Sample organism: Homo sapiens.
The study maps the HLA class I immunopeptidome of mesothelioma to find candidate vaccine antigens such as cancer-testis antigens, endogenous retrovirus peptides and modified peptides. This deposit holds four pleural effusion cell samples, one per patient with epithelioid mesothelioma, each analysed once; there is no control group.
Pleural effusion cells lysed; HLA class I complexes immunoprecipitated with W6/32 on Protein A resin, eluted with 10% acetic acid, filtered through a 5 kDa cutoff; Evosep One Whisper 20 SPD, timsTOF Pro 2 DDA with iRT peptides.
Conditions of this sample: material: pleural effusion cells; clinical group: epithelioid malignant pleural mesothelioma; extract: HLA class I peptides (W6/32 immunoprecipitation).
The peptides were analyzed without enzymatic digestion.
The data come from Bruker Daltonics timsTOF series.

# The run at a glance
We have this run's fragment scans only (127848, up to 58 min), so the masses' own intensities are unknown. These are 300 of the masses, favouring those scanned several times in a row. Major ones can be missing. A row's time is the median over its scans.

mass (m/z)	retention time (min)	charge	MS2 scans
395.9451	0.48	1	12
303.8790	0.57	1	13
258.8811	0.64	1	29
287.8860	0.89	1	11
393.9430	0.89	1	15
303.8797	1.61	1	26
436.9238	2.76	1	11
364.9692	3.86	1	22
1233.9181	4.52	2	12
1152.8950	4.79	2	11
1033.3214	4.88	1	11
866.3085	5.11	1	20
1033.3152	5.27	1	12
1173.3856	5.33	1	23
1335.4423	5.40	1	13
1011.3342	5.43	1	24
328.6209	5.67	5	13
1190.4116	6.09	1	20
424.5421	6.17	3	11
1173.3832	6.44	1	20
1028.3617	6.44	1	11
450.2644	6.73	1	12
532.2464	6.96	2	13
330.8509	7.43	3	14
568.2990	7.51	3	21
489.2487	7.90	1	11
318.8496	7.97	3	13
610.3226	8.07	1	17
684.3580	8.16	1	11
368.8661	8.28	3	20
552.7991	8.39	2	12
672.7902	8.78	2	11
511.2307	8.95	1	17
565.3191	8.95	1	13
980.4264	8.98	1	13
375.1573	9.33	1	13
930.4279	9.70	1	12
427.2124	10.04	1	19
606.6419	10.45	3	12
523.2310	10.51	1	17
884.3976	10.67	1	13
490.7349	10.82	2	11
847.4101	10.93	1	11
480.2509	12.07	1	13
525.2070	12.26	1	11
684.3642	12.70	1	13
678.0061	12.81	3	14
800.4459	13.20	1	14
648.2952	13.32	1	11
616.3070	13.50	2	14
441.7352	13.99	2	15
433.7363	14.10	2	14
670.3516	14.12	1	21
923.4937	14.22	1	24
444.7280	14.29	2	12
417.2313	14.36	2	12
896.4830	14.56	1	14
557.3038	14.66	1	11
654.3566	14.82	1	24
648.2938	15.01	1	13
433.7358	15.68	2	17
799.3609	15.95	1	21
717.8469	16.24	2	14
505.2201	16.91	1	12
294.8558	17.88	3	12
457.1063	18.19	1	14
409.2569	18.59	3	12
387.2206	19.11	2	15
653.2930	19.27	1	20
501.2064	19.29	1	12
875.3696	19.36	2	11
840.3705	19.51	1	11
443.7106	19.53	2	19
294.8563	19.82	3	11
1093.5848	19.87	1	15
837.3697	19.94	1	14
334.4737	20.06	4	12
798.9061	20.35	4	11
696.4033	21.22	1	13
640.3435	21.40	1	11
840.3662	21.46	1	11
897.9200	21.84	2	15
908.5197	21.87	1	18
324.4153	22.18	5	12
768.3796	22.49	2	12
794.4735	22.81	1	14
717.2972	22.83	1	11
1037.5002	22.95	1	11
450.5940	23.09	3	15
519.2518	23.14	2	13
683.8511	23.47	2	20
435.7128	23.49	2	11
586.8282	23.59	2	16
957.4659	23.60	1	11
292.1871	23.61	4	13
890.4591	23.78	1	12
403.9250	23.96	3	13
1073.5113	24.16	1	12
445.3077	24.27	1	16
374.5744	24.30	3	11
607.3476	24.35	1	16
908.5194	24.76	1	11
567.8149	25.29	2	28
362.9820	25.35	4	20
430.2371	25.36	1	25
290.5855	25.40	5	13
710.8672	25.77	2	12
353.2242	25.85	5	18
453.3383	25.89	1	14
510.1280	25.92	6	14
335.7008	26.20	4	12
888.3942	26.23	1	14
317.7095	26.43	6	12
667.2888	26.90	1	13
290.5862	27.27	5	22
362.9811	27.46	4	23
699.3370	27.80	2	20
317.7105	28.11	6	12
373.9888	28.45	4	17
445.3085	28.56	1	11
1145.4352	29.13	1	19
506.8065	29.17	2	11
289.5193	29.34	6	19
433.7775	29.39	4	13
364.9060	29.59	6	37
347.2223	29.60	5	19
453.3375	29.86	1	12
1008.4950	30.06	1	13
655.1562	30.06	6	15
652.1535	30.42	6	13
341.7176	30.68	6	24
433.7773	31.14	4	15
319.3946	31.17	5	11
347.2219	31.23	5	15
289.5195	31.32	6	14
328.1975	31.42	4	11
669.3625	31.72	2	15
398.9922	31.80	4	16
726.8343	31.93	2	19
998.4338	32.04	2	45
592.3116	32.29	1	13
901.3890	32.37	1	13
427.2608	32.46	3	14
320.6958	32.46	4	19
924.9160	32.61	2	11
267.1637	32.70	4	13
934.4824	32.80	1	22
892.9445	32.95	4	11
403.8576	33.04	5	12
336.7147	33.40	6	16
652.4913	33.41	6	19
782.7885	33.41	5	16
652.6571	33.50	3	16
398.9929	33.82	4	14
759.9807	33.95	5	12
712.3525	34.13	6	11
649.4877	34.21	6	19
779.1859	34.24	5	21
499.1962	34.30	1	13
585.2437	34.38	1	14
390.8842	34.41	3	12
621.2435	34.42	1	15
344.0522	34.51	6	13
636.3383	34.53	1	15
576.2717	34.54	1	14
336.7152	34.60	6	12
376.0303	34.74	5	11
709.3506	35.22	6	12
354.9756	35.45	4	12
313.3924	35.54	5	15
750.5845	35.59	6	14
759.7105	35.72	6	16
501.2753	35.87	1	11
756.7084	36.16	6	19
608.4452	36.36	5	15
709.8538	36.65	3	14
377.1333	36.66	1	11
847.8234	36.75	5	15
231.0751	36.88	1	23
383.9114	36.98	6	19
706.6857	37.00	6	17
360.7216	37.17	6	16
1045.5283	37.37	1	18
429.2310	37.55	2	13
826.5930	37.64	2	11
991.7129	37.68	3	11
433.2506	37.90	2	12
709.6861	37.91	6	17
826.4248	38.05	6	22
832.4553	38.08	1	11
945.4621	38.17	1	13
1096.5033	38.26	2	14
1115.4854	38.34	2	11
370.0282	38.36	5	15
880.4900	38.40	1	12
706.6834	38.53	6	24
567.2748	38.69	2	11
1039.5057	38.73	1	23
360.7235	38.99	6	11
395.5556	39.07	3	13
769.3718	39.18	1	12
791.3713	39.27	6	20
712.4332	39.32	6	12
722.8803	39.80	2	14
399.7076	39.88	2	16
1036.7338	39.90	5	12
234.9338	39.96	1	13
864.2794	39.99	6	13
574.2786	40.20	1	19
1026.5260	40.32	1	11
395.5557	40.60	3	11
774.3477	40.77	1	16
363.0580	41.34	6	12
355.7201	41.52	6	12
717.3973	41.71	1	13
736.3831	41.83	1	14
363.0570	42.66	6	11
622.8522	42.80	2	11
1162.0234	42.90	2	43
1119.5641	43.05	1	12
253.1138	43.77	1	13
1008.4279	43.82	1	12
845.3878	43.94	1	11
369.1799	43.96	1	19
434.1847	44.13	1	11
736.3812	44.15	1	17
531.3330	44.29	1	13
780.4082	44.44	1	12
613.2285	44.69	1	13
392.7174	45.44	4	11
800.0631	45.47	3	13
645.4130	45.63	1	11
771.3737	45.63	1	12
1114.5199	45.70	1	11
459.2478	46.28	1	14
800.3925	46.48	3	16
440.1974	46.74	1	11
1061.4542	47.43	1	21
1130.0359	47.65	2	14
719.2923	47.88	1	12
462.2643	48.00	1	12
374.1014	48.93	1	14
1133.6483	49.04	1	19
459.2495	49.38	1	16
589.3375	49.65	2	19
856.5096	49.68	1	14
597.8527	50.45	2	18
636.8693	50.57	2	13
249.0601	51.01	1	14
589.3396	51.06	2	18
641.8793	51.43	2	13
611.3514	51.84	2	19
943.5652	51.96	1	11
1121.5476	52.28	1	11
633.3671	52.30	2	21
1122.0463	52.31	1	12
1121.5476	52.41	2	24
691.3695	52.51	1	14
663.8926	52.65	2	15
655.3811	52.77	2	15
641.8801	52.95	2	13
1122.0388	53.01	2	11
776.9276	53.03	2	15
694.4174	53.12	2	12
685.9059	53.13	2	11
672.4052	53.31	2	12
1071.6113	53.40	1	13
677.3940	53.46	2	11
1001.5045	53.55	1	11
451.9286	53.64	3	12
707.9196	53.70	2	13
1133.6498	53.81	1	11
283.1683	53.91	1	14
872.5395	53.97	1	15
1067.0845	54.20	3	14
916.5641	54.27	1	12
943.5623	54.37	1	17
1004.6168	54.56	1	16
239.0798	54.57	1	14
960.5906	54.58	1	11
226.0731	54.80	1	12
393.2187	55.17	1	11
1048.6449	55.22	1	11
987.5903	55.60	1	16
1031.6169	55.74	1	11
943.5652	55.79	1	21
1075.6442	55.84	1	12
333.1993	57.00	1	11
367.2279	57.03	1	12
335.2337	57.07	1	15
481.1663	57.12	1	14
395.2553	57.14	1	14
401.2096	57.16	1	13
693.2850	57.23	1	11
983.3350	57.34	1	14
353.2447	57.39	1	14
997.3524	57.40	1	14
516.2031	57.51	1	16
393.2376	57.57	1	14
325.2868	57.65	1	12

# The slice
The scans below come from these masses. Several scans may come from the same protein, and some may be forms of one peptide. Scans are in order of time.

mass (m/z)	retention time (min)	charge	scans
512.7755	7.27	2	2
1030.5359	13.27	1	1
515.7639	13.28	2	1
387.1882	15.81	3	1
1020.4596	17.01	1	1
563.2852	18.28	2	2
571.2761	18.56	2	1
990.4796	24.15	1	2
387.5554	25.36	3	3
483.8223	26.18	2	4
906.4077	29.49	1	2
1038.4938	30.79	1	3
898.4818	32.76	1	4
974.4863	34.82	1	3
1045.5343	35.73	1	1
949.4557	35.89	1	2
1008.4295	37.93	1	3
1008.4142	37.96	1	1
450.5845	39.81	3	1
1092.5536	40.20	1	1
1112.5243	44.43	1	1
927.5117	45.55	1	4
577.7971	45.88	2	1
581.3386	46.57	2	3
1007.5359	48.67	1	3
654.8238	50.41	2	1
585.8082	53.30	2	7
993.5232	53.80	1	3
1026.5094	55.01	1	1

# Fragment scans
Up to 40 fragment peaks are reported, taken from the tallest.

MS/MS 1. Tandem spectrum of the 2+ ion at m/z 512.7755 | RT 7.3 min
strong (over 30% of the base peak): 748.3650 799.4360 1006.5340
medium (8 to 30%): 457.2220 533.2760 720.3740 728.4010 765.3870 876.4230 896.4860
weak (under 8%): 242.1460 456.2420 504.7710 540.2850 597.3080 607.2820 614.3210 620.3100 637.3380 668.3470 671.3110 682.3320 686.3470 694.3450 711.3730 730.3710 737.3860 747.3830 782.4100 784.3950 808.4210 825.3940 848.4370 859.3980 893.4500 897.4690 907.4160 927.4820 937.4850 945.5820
Top candidate: QPAPRSQQL, 0.99
Source protein: 3'-5' exoribonuclease HELZ2 (HELZ2, Q9BYK8)
Assigned peaks: 728.4010 = y6, 799.4360 = y7 +A, 896.4860 = y8 +P, 637.3380 = b6, 765.3870 = b7 +Q, 893.4500 = b8 +Q, 242.1460 = y2-18, 614.3210 = y5-17, 711.3730 = y6-17, 782.4100 = y7-17, 533.2760 = b5-17, 620.3100 = b6-17, 747.3830 = b7-18, 748.3650 = b7-17, 876.4230 = b8-17, 597.3080 = internal PRSQQ

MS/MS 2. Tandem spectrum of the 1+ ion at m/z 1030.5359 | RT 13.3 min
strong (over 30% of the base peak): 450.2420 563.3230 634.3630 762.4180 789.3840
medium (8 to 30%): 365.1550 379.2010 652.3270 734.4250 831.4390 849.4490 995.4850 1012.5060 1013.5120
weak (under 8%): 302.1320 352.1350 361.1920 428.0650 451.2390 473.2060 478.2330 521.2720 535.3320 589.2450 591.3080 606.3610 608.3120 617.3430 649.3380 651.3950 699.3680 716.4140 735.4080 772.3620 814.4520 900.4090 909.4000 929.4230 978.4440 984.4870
Top candidate: LQHALAQSY, 0.90
Source protein: 3'-5' exoribonuclease HELZ2 (HELZ2, Q9BYK8)
Assigned peaks: 652.3270 = y6, 789.3840 = y7 +H, 379.2010 = b3 +LQH, 450.2420 = b4 +A, 563.3230 = b5 +L, 634.3630 = b6 +A, 762.4180 = b7 +Q, 849.4490 = b8 +S, 772.3620 = y7-17, 900.4090 = y8-17, 617.3430 = b6-17, 831.4390 = b8-18, 535.3320 = a5, 606.3610 = a6, 734.4250 = a7, 1012.5060 = p-18, 1013.5120 = p-17, 451.2390 = b4 isotope

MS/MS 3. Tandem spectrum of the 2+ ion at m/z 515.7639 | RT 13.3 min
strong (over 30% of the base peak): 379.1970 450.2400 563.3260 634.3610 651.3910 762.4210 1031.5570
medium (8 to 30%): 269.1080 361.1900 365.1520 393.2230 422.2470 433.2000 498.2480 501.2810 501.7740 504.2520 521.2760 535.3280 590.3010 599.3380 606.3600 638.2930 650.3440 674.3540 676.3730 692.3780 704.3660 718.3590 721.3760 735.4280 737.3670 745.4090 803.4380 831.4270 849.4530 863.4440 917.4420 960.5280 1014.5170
Same neutral mass as scan 2, in a different charge state and at about the same time. The peaks in common include that scan's b4, b5, b6, b7 and b8.
Top candidate: LQHALAQSY, 0.99
Source protein: 3'-5' exoribonuclease HELZ2 (HELZ2, Q9BYK8)
Assigned peaks: 269.1080 = y2 +SY, 917.4420 = y8, 450.2400 = b4, 563.3260 = b5 +L, 634.3610 = b6 +A, 762.4210 = b7 +Q, 849.4530 = b8 +S, 361.1900 = b3-18, 831.4270 = b8-18, 422.2470 = a4, 535.3280 = a5, 606.3600 = a6, 393.2230 = internal HALA

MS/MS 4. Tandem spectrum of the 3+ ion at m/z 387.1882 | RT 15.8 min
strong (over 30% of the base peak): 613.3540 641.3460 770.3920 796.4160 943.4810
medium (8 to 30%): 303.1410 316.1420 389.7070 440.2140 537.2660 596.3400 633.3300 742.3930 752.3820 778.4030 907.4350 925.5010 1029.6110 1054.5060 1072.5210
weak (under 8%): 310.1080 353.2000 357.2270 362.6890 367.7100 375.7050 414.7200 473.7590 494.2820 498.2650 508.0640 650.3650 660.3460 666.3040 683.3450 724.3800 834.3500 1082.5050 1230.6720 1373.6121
Top candidate: SEFLRSHHF, 0.99
Source protein: A-kinase anchor protein 10, mitochondrial (AKAP10, O43572)
Assigned peaks: 303.1410 = y2 +HF, 796.4160 = y6, 943.4810 = y7 +F, 1072.5210 = y8 +E, 633.3300 = b5, 666.3040 = y5-17, 778.4030 = y6-18, 389.7070 = y6-18^2+, 1054.5060 = y8-18, 357.2270 = internal LRS, 494.2820 = internal LRSH

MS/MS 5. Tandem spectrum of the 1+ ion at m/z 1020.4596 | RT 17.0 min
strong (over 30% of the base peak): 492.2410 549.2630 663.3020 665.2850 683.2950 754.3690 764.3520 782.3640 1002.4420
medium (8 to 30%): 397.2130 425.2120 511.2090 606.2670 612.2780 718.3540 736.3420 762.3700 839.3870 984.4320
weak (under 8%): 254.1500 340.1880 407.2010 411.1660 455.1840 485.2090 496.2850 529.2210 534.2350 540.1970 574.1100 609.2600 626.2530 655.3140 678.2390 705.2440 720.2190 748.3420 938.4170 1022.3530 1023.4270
Top candidate: EEVGGGPGVGY, 0.99
Source protein: Histone deacetylase 5 (HDAC5, Q9UQL6)
Assigned peaks: 492.2410 = y5, 549.2630 = y6 +G, 663.3020 = y8 +GG, 762.3700 = y9 +V, 529.2210 = b6, 683.2950 = b8 +PG, 782.3640 = b9 +V, 839.3870 = b10 +G, 511.2090 = b6-18, 665.2850 = b8-18, 764.3520 = b9-18, 754.3690 = a9, 1002.4420 = p-18, 254.1500 = internal PGV

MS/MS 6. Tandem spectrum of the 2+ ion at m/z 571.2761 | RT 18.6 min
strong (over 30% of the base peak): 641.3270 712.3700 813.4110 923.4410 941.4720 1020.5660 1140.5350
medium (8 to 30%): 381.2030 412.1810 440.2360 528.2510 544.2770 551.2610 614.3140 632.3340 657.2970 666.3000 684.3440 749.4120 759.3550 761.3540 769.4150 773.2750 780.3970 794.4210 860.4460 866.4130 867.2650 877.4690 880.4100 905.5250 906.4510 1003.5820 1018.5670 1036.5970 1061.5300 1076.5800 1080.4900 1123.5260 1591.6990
Top candidate: AEQTALM(ox)AKY, 0.99
Source protein: 3'-5' exoribonuclease HELZ2 (HELZ2, Q9BYK8)
Assigned peaks: 381.2030 = y3 +AKY, 528.2510 = y4 +M(ox), 641.3270 = y5 +L, 712.3700 = y6 +A, 813.4110 = y7 +T, 941.4720 = y8 +Q, 614.3140 = b6, 761.3540 = b7 +M(ox), 749.4120 = y7-64, 877.4690 = y8-64, 923.4410 = y8-18, 412.1810 = b4-18

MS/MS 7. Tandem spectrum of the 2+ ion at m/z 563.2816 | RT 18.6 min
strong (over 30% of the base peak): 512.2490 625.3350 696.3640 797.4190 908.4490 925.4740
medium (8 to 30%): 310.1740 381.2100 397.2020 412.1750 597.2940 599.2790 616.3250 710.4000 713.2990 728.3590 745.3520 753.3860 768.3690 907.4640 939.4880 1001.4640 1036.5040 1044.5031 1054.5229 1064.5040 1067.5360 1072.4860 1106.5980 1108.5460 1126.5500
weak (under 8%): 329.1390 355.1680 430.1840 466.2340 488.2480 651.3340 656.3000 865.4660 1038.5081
Against scan 6, the neutral mass is about 15.99 Da lighter. Recurring here: scan 6's y3. Moved by the same mass: scan 6's b7 to 745.3520, y4 to 512.2490, y5 to 625.3350, y7 to 797.4190, y8 to 925.4740.
Top candidate: AEQTALMAKY, 0.99
Source protein: 3'-5' exoribonuclease HELZ2 (HELZ2, Q9BYK8)
Assigned peaks: 310.1740 = y2 +KY, 381.2100 = y3 +A, 512.2490 = y4 +M, 625.3350 = y5 +L, 696.3640 = y6 +A, 797.4190 = y7 +T, 925.4740 = y8 +Q, 1054.5229 = y9 +E, 329.1390 = b3 +AEQ, 430.1840 = b4 +T, 745.3520 = b7 +ALM, 907.4640 = y8-18, 908.4490 = y8-17, 1036.5040 = y9-18, 412.1750 = b4-18, 597.2940 = b6-17

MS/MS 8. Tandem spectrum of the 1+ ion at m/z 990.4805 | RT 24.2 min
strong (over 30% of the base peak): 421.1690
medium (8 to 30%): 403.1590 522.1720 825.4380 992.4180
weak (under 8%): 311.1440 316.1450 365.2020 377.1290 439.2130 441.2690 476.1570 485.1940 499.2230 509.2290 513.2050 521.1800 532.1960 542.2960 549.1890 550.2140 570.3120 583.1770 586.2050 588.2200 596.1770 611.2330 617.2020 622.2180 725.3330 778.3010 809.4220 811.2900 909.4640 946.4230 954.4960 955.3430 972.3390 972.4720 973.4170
Top candidate: LVDLEPGTM(ox), 0.98
Source protein: Tubulin beta chain (TUBB, P07437) (or a close relative)
Assigned peaks: 421.1690 = y4, 550.2140 = y5 +E, 778.3010 = y7 +DL, 441.2690 = b4, 570.3120 = b5 +E, 825.4380 = b8 +PGT, 403.1590 = y4-18, 532.1960 = y5-18, 972.4720 = p-18, 973.4170 = p-17

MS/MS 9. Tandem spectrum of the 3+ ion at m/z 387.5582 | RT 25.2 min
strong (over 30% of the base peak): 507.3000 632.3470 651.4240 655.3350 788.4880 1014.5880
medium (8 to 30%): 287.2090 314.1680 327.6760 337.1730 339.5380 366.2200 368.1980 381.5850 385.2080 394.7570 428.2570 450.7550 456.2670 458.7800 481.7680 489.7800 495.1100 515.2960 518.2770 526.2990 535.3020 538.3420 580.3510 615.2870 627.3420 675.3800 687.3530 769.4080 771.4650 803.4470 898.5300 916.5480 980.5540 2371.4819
Top candidate: FPQHLRHLL, 0.99
Source protein: Signal transducer and activator of transcription 6 (STAT6, P42226)
Assigned peaks: 538.3420 = y4, 651.4240 = y5 +L, 788.4880 = y6 +H, 394.7570 = y6^2+, 916.5480 = y7 +Q, 458.7800 = y7^2+, 507.3000 = y8^2+ +P, 515.2960 = b8^2+, 771.4650 = y6-17, 535.3020 = internal QHLR

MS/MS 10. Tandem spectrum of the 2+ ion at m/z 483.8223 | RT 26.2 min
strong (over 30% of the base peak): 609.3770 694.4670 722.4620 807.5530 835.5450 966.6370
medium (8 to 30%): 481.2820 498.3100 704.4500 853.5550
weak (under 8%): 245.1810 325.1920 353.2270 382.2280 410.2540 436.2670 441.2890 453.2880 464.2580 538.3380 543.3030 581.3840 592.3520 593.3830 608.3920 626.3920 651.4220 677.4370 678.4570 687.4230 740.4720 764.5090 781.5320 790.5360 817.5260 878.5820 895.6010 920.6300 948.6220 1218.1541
Top candidate: RAPVGKLLL, 0.99
Source protein: Protocadherin-23 (DCHS2, Q6V1P9)
Assigned peaks: 245.1810 = y2 +LL, 325.1920 = b3 +RAP, 481.2820 = b5 +VG, 609.3770 = b6 +K, 722.4620 = b7 +L, 835.5450 = b8 +L, 464.2580 = b5-17, 592.3520 = b6-17, 704.4500 = b7-18, 353.2270 = b7-17^2+, 817.5260 = b8-18, 453.2880 = a5, 581.3840 = a6, 694.4670 = a7, 807.5530 = a8, 966.6370 = p

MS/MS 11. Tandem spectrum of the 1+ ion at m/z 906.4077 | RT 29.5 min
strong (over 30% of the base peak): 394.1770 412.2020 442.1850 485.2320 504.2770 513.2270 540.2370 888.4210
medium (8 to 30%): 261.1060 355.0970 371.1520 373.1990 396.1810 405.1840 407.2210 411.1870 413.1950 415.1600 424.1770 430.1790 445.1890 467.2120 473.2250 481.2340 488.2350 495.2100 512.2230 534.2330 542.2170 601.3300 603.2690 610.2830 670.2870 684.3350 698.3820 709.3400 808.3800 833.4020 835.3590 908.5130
Top candidate: APSADAPMF, 0.90
Source protein: Glyceraldehyde-3-phosphate dehydrogenase (GAPDH, P04406)
Assigned peaks: 394.1770 = y3 +PMF, 835.3590 = y8, 513.2270 = b6, 610.2830 = b7 +P, 424.1770 = b5-18, 485.2320 = a6, 371.1520 = internal PSAD, 415.1600 = internal DAPM, 442.1850 = internal PSADA

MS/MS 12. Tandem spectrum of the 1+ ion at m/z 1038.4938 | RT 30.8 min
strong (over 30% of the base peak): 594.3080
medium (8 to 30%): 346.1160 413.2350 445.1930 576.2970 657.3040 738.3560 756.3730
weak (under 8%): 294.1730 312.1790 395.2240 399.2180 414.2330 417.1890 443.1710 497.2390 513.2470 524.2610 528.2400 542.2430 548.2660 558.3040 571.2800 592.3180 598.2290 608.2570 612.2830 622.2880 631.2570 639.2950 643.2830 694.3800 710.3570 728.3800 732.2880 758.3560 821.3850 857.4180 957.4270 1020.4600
Top candidate: SEEVPTLTY, 0.99
Source protein: Leucine-zipper-like transcriptional regulator 1 (LZTR1, Q8N653)
Assigned peaks: 594.3080 = y5, 346.1160 = b3 +SEE, 445.1930 = b4 +V, 542.2430 = b5 +P, 643.2830 = b6 +T, 756.3730 = b7 +L, 857.4180 = b8 +T, 576.2970 = y5-18, 738.3560 = b7-18, 417.1890 = a4, 728.3800 = a7, 1020.4600 = p-18, 413.2350 = internal PTLT, 414.2330 = internal PTLT isotope

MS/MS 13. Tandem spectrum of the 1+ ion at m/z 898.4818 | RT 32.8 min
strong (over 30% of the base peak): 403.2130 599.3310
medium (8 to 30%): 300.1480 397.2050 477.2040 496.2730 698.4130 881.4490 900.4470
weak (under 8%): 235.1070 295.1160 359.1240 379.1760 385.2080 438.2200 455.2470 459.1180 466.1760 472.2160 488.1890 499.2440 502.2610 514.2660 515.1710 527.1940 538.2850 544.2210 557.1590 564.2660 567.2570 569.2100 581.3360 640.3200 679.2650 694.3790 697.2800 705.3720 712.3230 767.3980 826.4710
Top candidate: AEVPVPSSL, 0.99
Source protein: 3'-5' exoribonuclease HELZ2 (HELZ2, Q9BYK8)
Assigned peaks: 403.2130 = y4, 599.3310 = y6 +PV, 698.4130 = y7 +V, 300.1480 = b3 +AEV, 397.2050 = b4 +P, 496.2730 = b5 +V, 767.3980 = b8 +PSS, 385.2080 = y4-18, 581.3360 = y6-18, 881.4490 = p-17

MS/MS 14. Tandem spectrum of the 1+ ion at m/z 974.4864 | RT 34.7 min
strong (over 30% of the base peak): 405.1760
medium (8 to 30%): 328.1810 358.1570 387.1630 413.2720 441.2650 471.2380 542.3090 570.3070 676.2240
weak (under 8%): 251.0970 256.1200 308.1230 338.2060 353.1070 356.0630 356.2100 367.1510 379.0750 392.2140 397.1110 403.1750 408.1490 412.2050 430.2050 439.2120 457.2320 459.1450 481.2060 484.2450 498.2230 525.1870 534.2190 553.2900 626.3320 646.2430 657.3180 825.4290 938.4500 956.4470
Against scan 8, this peptide measures about 15.99 Da lighter. The peaks in common include that scan's b4, b5 and b8. Moved by the same mass: scan 8's y4 to 405.1760, y5 to 534.2190.
Top candidate: LVDLEPGTM, 0.99
Source protein: Tubulin beta chain (TUBB, P07437) (or a close relative)
Assigned peaks: 251.0970 = y2 +TM, 308.1230 = y3 +G, 405.1760 = y4 +P, 534.2190 = y5 +E, 328.1810 = b3 +LVD, 441.2650 = b4 +L, 570.3070 = b5 +E, 825.4290 = b8 +PGT, 387.1630 = y4-18, 413.2720 = a4, 542.3090 = a5, 956.4470 = p-18, 358.1570 = internal DLE

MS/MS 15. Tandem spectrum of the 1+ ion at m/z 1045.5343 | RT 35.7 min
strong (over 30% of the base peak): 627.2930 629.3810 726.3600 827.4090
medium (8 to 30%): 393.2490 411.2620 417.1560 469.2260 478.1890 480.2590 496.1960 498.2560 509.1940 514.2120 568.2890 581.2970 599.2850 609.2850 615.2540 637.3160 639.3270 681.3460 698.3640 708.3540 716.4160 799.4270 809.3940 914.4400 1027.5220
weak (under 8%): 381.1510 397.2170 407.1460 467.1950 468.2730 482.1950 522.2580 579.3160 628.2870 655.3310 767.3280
Top candidate: EEASPLVTSI, 0.99
Source protein: 3'-5' exoribonuclease HELZ2 (HELZ2, Q9BYK8)
Assigned peaks: 629.3810 = y6, 716.4160 = y7 +S, 417.1560 = b4, 514.2120 = b5 +P, 627.2930 = b6 +L, 726.3600 = b7 +V, 827.4090 = b8 +T, 914.4400 = b9 +S, 496.1960 = b5-18, 609.2850 = b6-18, 708.3540 = b7-18, 809.3940 = b8-18, 698.3640 = a7, 1027.5220 = p-18, 411.2620 = internal PLVT, 628.2870 = b6 isotope

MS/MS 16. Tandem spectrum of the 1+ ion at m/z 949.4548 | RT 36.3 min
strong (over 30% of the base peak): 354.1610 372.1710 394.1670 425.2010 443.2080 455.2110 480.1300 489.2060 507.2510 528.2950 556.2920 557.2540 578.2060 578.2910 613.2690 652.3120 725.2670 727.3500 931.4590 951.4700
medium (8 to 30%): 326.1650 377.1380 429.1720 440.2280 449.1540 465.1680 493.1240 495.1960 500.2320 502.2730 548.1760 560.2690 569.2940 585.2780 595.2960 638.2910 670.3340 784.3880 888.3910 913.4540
Top candidate: EEIALGGGGF, 0.99
Source protein: Protein KHNYN (KHNYN, O15037)
Assigned peaks: 394.1670 = y5, 507.2510 = y6 +L, 578.2910 = y7 +A, 372.1710 = b3 +EEI, 443.2080 = b4 +A, 556.2920 = b5 +L, 670.3340 = b7 +GG, 727.3500 = b8 +G, 784.3880 = b9 +G, 595.2960 = b6-18, 652.3120 = b7-18, 528.2950 = a5, 931.4590 = p-18

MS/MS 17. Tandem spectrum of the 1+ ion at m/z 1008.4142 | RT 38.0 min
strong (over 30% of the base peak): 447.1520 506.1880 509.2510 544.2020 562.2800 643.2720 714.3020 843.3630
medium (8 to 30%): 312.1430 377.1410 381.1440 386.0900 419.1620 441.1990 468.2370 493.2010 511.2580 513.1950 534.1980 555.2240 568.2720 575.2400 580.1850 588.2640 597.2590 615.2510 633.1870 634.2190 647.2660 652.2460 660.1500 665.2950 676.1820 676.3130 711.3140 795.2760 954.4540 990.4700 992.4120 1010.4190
Top candidate: AEMDPVAEF, 0.90
Source protein: Phosphopantothenate--cysteine ligase (PPCS, Q9HAB8)
Assigned peaks: 562.2800 = y5, 447.1520 = b4, 544.2020 = b5 +P, 643.2720 = b6 +V, 714.3020 = b7 +A, 843.3630 = b8 +E, 419.1620 = a4

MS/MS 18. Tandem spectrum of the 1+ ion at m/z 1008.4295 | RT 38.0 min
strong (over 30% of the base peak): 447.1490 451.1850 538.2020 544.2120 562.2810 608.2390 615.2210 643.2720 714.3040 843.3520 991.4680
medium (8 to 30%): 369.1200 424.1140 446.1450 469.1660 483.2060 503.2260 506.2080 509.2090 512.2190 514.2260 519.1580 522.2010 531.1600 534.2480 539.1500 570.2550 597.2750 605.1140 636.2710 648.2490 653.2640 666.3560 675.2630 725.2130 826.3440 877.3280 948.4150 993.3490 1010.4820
Same precursor as scan 17 and at about the same time. Recurring here: scan 17's b4, b5, b6, b7, b8 and y5.
Top candidate: AEMDPVAEF, 0.99
Source protein: Phosphopantothenate--cysteine ligase (PPCS, Q9HAB8)
Assigned peaks: 562.2810 = y5, 447.1490 = b4, 544.2120 = b5 +P, 643.2720 = b6 +V, 714.3040 = b7 +A, 843.3520 = b8 +E

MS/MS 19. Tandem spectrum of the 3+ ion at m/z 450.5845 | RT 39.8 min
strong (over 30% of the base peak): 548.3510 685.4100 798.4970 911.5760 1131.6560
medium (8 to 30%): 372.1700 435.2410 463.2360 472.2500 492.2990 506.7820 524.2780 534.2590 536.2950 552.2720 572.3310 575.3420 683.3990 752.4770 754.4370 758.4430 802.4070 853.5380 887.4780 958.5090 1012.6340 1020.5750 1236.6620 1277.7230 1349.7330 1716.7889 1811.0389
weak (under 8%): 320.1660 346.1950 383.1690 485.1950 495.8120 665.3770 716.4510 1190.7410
Top candidate: AEHTLLHRLFL, 0.90
Source protein: 3'-5' exoribonuclease HELZ2 (HELZ2, Q9BYK8)
Assigned peaks: 548.3510 = y4, 685.4100 = y5 +H, 798.4970 = y6 +L, 911.5760 = y7 +L, 1012.6340 = y8 +T, 575.3420 = y9^2+ +H, 552.2720 = b5, 665.3770 = b6 +L, 802.4070 = b7 +H, 958.5090 = b8 +R, 536.2950 = b9^2+ +L, 1131.6560 = y9-18, 534.2590 = b5-18, 524.2780 = a5

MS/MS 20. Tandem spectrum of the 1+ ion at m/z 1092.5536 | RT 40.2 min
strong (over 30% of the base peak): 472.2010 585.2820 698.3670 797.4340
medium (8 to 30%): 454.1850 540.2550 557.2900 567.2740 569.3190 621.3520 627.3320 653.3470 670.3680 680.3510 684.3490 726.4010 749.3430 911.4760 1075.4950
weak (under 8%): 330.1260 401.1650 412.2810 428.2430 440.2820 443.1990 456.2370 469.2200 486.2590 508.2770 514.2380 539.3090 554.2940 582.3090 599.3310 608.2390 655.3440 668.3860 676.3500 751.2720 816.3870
Top candidate: EEAAALLVNY, 0.98
Source protein: Synaptic vesicle membrane protein VAT-1 homolog (VAT1, Q99536)
Assigned peaks: 508.2770 = y4, 621.3520 = y5 +L, 330.1260 = b3 +EEA, 401.1650 = b4 +A, 472.2010 = b5 +A, 585.2820 = b6 +L, 698.3670 = b7 +L, 797.4340 = b8 +V, 911.4760 = b9 +N, 454.1850 = b5-18, 567.2740 = b6-18, 680.3510 = b7-18, 557.2900 = a6, 670.3680 = a7, 440.2820 = internal LLVN

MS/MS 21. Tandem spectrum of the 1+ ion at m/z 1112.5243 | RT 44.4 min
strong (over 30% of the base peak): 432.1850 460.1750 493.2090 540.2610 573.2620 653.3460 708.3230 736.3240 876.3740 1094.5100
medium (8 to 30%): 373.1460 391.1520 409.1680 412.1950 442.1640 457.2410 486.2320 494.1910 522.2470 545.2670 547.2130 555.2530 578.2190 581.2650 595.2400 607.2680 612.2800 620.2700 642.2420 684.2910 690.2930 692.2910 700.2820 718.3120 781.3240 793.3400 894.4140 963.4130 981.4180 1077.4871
Top candidate: SEGWIYGTSL, 0.99
Source protein: Ubiquitin-associated and SH3 domain-containing protein B (UBASH3B, Q8TF42)
Assigned peaks: 540.2610 = y5, 653.3460 = y6 +I, 460.1750 = b4, 573.2620 = b5 +I, 736.3240 = b6 +Y, 793.3400 = b7 +G, 981.4180 = b9 +TS, 522.2470 = y5-18, 555.2530 = b5-18, 718.3120 = b6-18, 876.3740 = b8-18, 963.4130 = b9-18, 432.1850 = a4, 545.2670 = a5, 708.3230 = a6, 1094.5100 = p-18, 373.1460 = internal EGW, 409.1680 = internal YGTS, 486.2320 = internal EGWI

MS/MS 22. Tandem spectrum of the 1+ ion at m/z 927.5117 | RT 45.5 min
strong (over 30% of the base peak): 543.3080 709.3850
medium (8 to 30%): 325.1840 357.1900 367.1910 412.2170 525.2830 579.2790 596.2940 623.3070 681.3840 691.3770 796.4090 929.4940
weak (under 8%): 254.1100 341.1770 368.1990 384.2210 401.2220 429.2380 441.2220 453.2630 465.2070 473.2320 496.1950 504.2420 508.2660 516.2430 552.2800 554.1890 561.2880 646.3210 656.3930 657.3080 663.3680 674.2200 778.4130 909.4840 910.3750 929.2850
Top candidate: SPSLPNISL, 0.98
Source protein: Histone deacetylase 5 (HDAC5, Q9UQL6)
Assigned peaks: 543.3080 = y5, 656.3930 = y6 +L, 596.2940 = b6, 709.3850 = b7 +I, 796.4090 = b8 +S, 429.2380 = y4-17, 367.1910 = b4-18, 579.2790 = b6-17, 691.3770 = b7-18, 778.4130 = b8-18, 681.3840 = a7, 909.4840 = p-18, 325.1840 = internal LPN, 412.2170 = internal SLPN, 368.1990 = b4-18 isotope

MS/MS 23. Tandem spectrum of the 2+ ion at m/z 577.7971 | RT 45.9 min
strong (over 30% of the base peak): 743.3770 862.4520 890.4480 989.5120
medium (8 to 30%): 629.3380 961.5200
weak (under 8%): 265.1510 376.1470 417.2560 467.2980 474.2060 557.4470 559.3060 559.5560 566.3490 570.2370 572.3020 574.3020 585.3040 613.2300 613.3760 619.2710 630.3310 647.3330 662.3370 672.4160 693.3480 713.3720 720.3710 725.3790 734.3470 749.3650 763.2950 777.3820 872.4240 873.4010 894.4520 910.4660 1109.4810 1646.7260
Top candidate: IFRPDNFVF, 0.99
Source protein: Tubulin beta chain (TUBB, P07437) (or a close relative)
Assigned peaks: 265.1510 = y2 +VF, 894.4520 = y7, 417.2560 = b3 +IFR, 629.3380 = b5 +PD, 743.3770 = b6 +N, 890.4480 = b7 +F, 989.5120 = b8 +V, 725.3790 = b6-18, 872.4240 = b7-18, 873.4010 = b7-17, 862.4520 = a7, 961.5200 = a8, 630.3310 = b5 isotope

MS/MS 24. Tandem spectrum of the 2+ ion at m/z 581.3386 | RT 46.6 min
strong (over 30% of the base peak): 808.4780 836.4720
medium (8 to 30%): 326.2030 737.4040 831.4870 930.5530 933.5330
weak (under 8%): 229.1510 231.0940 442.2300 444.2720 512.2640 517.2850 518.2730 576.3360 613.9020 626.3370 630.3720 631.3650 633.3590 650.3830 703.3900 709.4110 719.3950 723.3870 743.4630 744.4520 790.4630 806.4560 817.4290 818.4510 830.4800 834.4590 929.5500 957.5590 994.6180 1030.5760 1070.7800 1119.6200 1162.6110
Top candidate: LPRPWSVPPL, 0.99
Source protein: 3'-5' exoribonuclease HELZ2 (HELZ2, Q9BYK8)
Assigned peaks: 229.1510 = y2 +PL, 326.2030 = y3 +P, 650.3830 = b5, 737.4040 = b6 +S, 836.4720 = b7 +V, 933.5330 = b8 +P, 1030.5760 = b9 +P, 633.3590 = b5-17, 719.3950 = b6-18, 818.4510 = b7-18, 709.4110 = a6, 808.4780 = a7, 723.3870 = internal PRPWSV
Apparently also in the isolation window: TEVSLLRVGW, charge 2, m/z 580.32; its peaks: 231.0940 = b2, 517.2850 = y4, 630.3720 = y5, 830.4800 = y7, 929.5500 = y8

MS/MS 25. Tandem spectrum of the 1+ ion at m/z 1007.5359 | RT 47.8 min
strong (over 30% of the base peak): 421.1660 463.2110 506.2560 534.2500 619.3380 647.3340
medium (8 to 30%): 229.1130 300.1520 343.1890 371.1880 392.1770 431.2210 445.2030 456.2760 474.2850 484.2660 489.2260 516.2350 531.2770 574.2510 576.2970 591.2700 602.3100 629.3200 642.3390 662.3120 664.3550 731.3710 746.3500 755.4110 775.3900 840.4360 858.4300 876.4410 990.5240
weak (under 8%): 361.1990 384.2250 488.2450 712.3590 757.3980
Top candidate: AYLDALQTL, 0.99
Source protein: KAT8 regulatory NSL complex subunit 3 (KANSL3, Q9P2N6)
Assigned peaks: 361.1990 = y3 +QTL, 474.2850 = y4 +L, 463.2110 = b4, 534.2500 = b5 +A, 647.3340 = b6 +L, 775.3900 = b7 +Q, 876.4410 = b8 +T, 343.1890 = y3-18, 456.2760 = y4-18, 642.3390 = y6-18, 755.4110 = y7-18, 445.2030 = b4-18, 516.2350 = b5-18, 629.3200 = b6-18, 757.3980 = b7-18, 858.4300 = b8-18, 506.2560 = a5, 619.3380 = a6, 990.5240 = p-17, 229.1130 = internal LD, 300.1520 = internal LDA, 392.1770 = internal YLD

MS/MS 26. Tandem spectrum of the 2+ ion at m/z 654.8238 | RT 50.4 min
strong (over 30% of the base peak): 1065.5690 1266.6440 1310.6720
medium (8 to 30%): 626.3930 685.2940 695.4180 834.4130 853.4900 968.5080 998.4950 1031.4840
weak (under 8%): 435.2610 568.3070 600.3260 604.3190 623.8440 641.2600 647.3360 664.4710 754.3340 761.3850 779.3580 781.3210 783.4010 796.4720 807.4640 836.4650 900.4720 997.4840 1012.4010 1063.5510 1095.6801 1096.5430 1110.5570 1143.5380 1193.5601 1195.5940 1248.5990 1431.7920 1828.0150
Top candidate: NEPDGTFLLRF, 0.99
Source protein: Signal transducer and activator of transcription 6 (STAT6, P42226)
Assigned peaks: 435.2610 = y3 +LRF, 695.4180 = y5 +FL, 796.4720 = y6 +T, 853.4900 = y7 +G, 968.5080 = y8 +D, 1065.5690 = y9 +P, 1143.5380 = b10, 836.4650 = y7-17

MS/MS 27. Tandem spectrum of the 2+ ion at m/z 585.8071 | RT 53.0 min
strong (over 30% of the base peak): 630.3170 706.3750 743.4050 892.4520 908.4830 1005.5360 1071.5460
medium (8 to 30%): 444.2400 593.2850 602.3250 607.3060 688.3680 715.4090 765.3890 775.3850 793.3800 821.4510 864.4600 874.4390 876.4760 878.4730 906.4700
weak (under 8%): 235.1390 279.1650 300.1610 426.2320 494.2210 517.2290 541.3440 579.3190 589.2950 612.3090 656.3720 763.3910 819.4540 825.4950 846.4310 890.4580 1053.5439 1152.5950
Top candidate: VYSDKLWIF, 0.99
Source protein: Leucine-zipper-like transcriptional regulator 1 (LZTR1, Q8N653)
Assigned peaks: 821.4510 = y6, 908.4830 = y7 +S, 1071.5460 = y8 +Y, 593.2850 = b5, 706.3750 = b6 +L, 892.4520 = b7 +W, 1005.5360 = b8 +I, 1053.5439 = y8-18, 688.3680 = b6-18, 874.4390 = b7-18, 864.4600 = a7, 444.2400 = internal SDKL, 494.2210 = internal YSDK, 541.3440 = internal KLWI

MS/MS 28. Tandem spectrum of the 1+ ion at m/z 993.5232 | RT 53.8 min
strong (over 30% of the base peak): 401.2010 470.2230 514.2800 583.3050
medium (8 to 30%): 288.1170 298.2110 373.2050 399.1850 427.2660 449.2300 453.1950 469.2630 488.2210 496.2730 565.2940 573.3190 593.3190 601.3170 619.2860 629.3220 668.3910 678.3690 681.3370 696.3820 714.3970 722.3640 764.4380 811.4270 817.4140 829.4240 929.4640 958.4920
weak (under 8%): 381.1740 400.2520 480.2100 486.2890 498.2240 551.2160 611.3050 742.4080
Top candidate: SEALLSLNF, 0.99
Source protein: Protein KHNYN (KHNYN, O15037)
Assigned peaks: 593.3190 = y5, 288.1170 = b3 +SEA, 401.2010 = b4 +L, 514.2800 = b5 +L, 601.3170 = b6 +S, 714.3970 = b7 +L, 496.2730 = b5-18, 583.3050 = b6-18, 696.3820 = b7-18, 811.4270 = b8-17, 373.2050 = a4, 486.2890 = a5, 573.3190 = a6, 298.2110 = internal ALL

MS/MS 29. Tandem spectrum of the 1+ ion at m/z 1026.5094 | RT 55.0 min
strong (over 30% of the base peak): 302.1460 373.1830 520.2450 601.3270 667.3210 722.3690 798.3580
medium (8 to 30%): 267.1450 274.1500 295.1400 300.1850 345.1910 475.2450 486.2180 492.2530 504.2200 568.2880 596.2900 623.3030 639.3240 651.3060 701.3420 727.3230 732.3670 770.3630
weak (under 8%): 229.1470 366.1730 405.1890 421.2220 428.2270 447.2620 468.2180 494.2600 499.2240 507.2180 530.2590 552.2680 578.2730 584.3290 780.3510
Top candidate: FFMPGFAPL, 0.99
Source protein: Tubulin beta chain (TUBB, P07437) (or a close relative)
Assigned peaks: 229.1470 = y2 +PL, 300.1850 = y3 +A, 447.2620 = y4 +F, 601.3270 = y6 +PG, 732.3670 = y7 +M, 295.1400 = b2 +FF, 727.3230 = b6, 798.3580 = b7 +A, 780.3510 = b7-18, 267.1450 = a2, 770.3630 = a7, 302.1460 = internal PGF, 373.1830 = internal PGFA

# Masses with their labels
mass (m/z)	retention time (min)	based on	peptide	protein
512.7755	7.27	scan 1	QPAPRSQQL	HELZ2
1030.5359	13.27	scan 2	LQHALAQSY	HELZ2
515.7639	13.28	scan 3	LQHALAQSY	HELZ2
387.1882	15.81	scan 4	SEFLRSHHF	AKAP10
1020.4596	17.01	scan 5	EEVGGGPGVGY	HDAC5
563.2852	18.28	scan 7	AEQTALMAKY	HELZ2
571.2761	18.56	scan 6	AEQTALM(ox)AKY	HELZ2
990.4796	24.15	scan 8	LVDLEPGTM(ox)	TUBB (or a close relative)
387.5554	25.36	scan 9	FPQHLRHLL	STAT6
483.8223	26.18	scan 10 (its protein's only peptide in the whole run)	RAPVGKLLL	DCHS2 (rests on one peptide)
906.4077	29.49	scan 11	APSADAPMF	GAPDH
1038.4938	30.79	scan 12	SEEVPTLTY	LZTR1
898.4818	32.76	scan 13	AEVPVPSSL	HELZ2
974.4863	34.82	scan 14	LVDLEPGTM	TUBB (or a close relative)
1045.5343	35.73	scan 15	EEASPLVTSI	HELZ2
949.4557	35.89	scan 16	EEIALGGGGF	KHNYN
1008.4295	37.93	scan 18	AEMDPVAEF	PPCS
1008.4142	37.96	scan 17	AEMDPVAEF	PPCS
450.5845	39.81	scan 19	AEHTLLHRLFL	HELZ2
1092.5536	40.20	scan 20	EEAAALLVNY	VAT1
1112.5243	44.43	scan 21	SEGWIYGTSL	UBASH3B
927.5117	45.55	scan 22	SPSLPNISL	HDAC5
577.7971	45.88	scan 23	IFRPDNFVF	TUBB (or a close relative)
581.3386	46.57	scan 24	LPRPWSVPPL	HELZ2
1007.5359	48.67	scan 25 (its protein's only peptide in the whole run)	AYLDALQTL	KANSL3 (rests on one peptide)
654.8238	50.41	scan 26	NEPDGTFLLRF	STAT6
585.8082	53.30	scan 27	VYSDKLWIF	LZTR1
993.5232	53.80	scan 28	SEALLSLNF	KHNYN
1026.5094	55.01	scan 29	FFMPGFAPL	TUBB (or a close relative)

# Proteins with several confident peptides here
- Scans 1, 2, 3, 6, 7, 13, 15, 19 and 24: 7 peptides of 3'-5' exoribonuclease HELZ2 (HELZ2, Q9BYK8). These scans cover residues 556-565, 640-648, 750-759, 959-969, 1802-1810, 1959-1967 and 2358-2367 of its 2896 residues.
- Scans 5 and 22: 2 peptides of Histone deacetylase 5 (HDAC5, Q9UQL6). These scans cover residues 366-374 and 908-918 of its 1122 residues.
- Scans 8, 14, 23 and 29: 3 peptides of Tubulin beta chain (TUBB, P07437). These scans cover residues 65-73, 84-92 and 265-273 of its 444 residues. Each could also come from a close relative.
- Scans 9 and 26: 2 peptides of Signal transducer and activator of transcription 6 (STAT6, P42226). These scans cover residues 22-30 and 553-563 of its 847 residues.
- Scans 12 and 27: 2 peptides of Leucine-zipper-like transcriptional regulator 1 (LZTR1, Q8N653). These scans cover residues 182-190 and 344-352 of its 840 residues.
- Scans 16 and 28: 2 peptides of Protein KHNYN (KHNYN, O15037). These scans cover residues 310-319 and 670-678 of its 678 residues.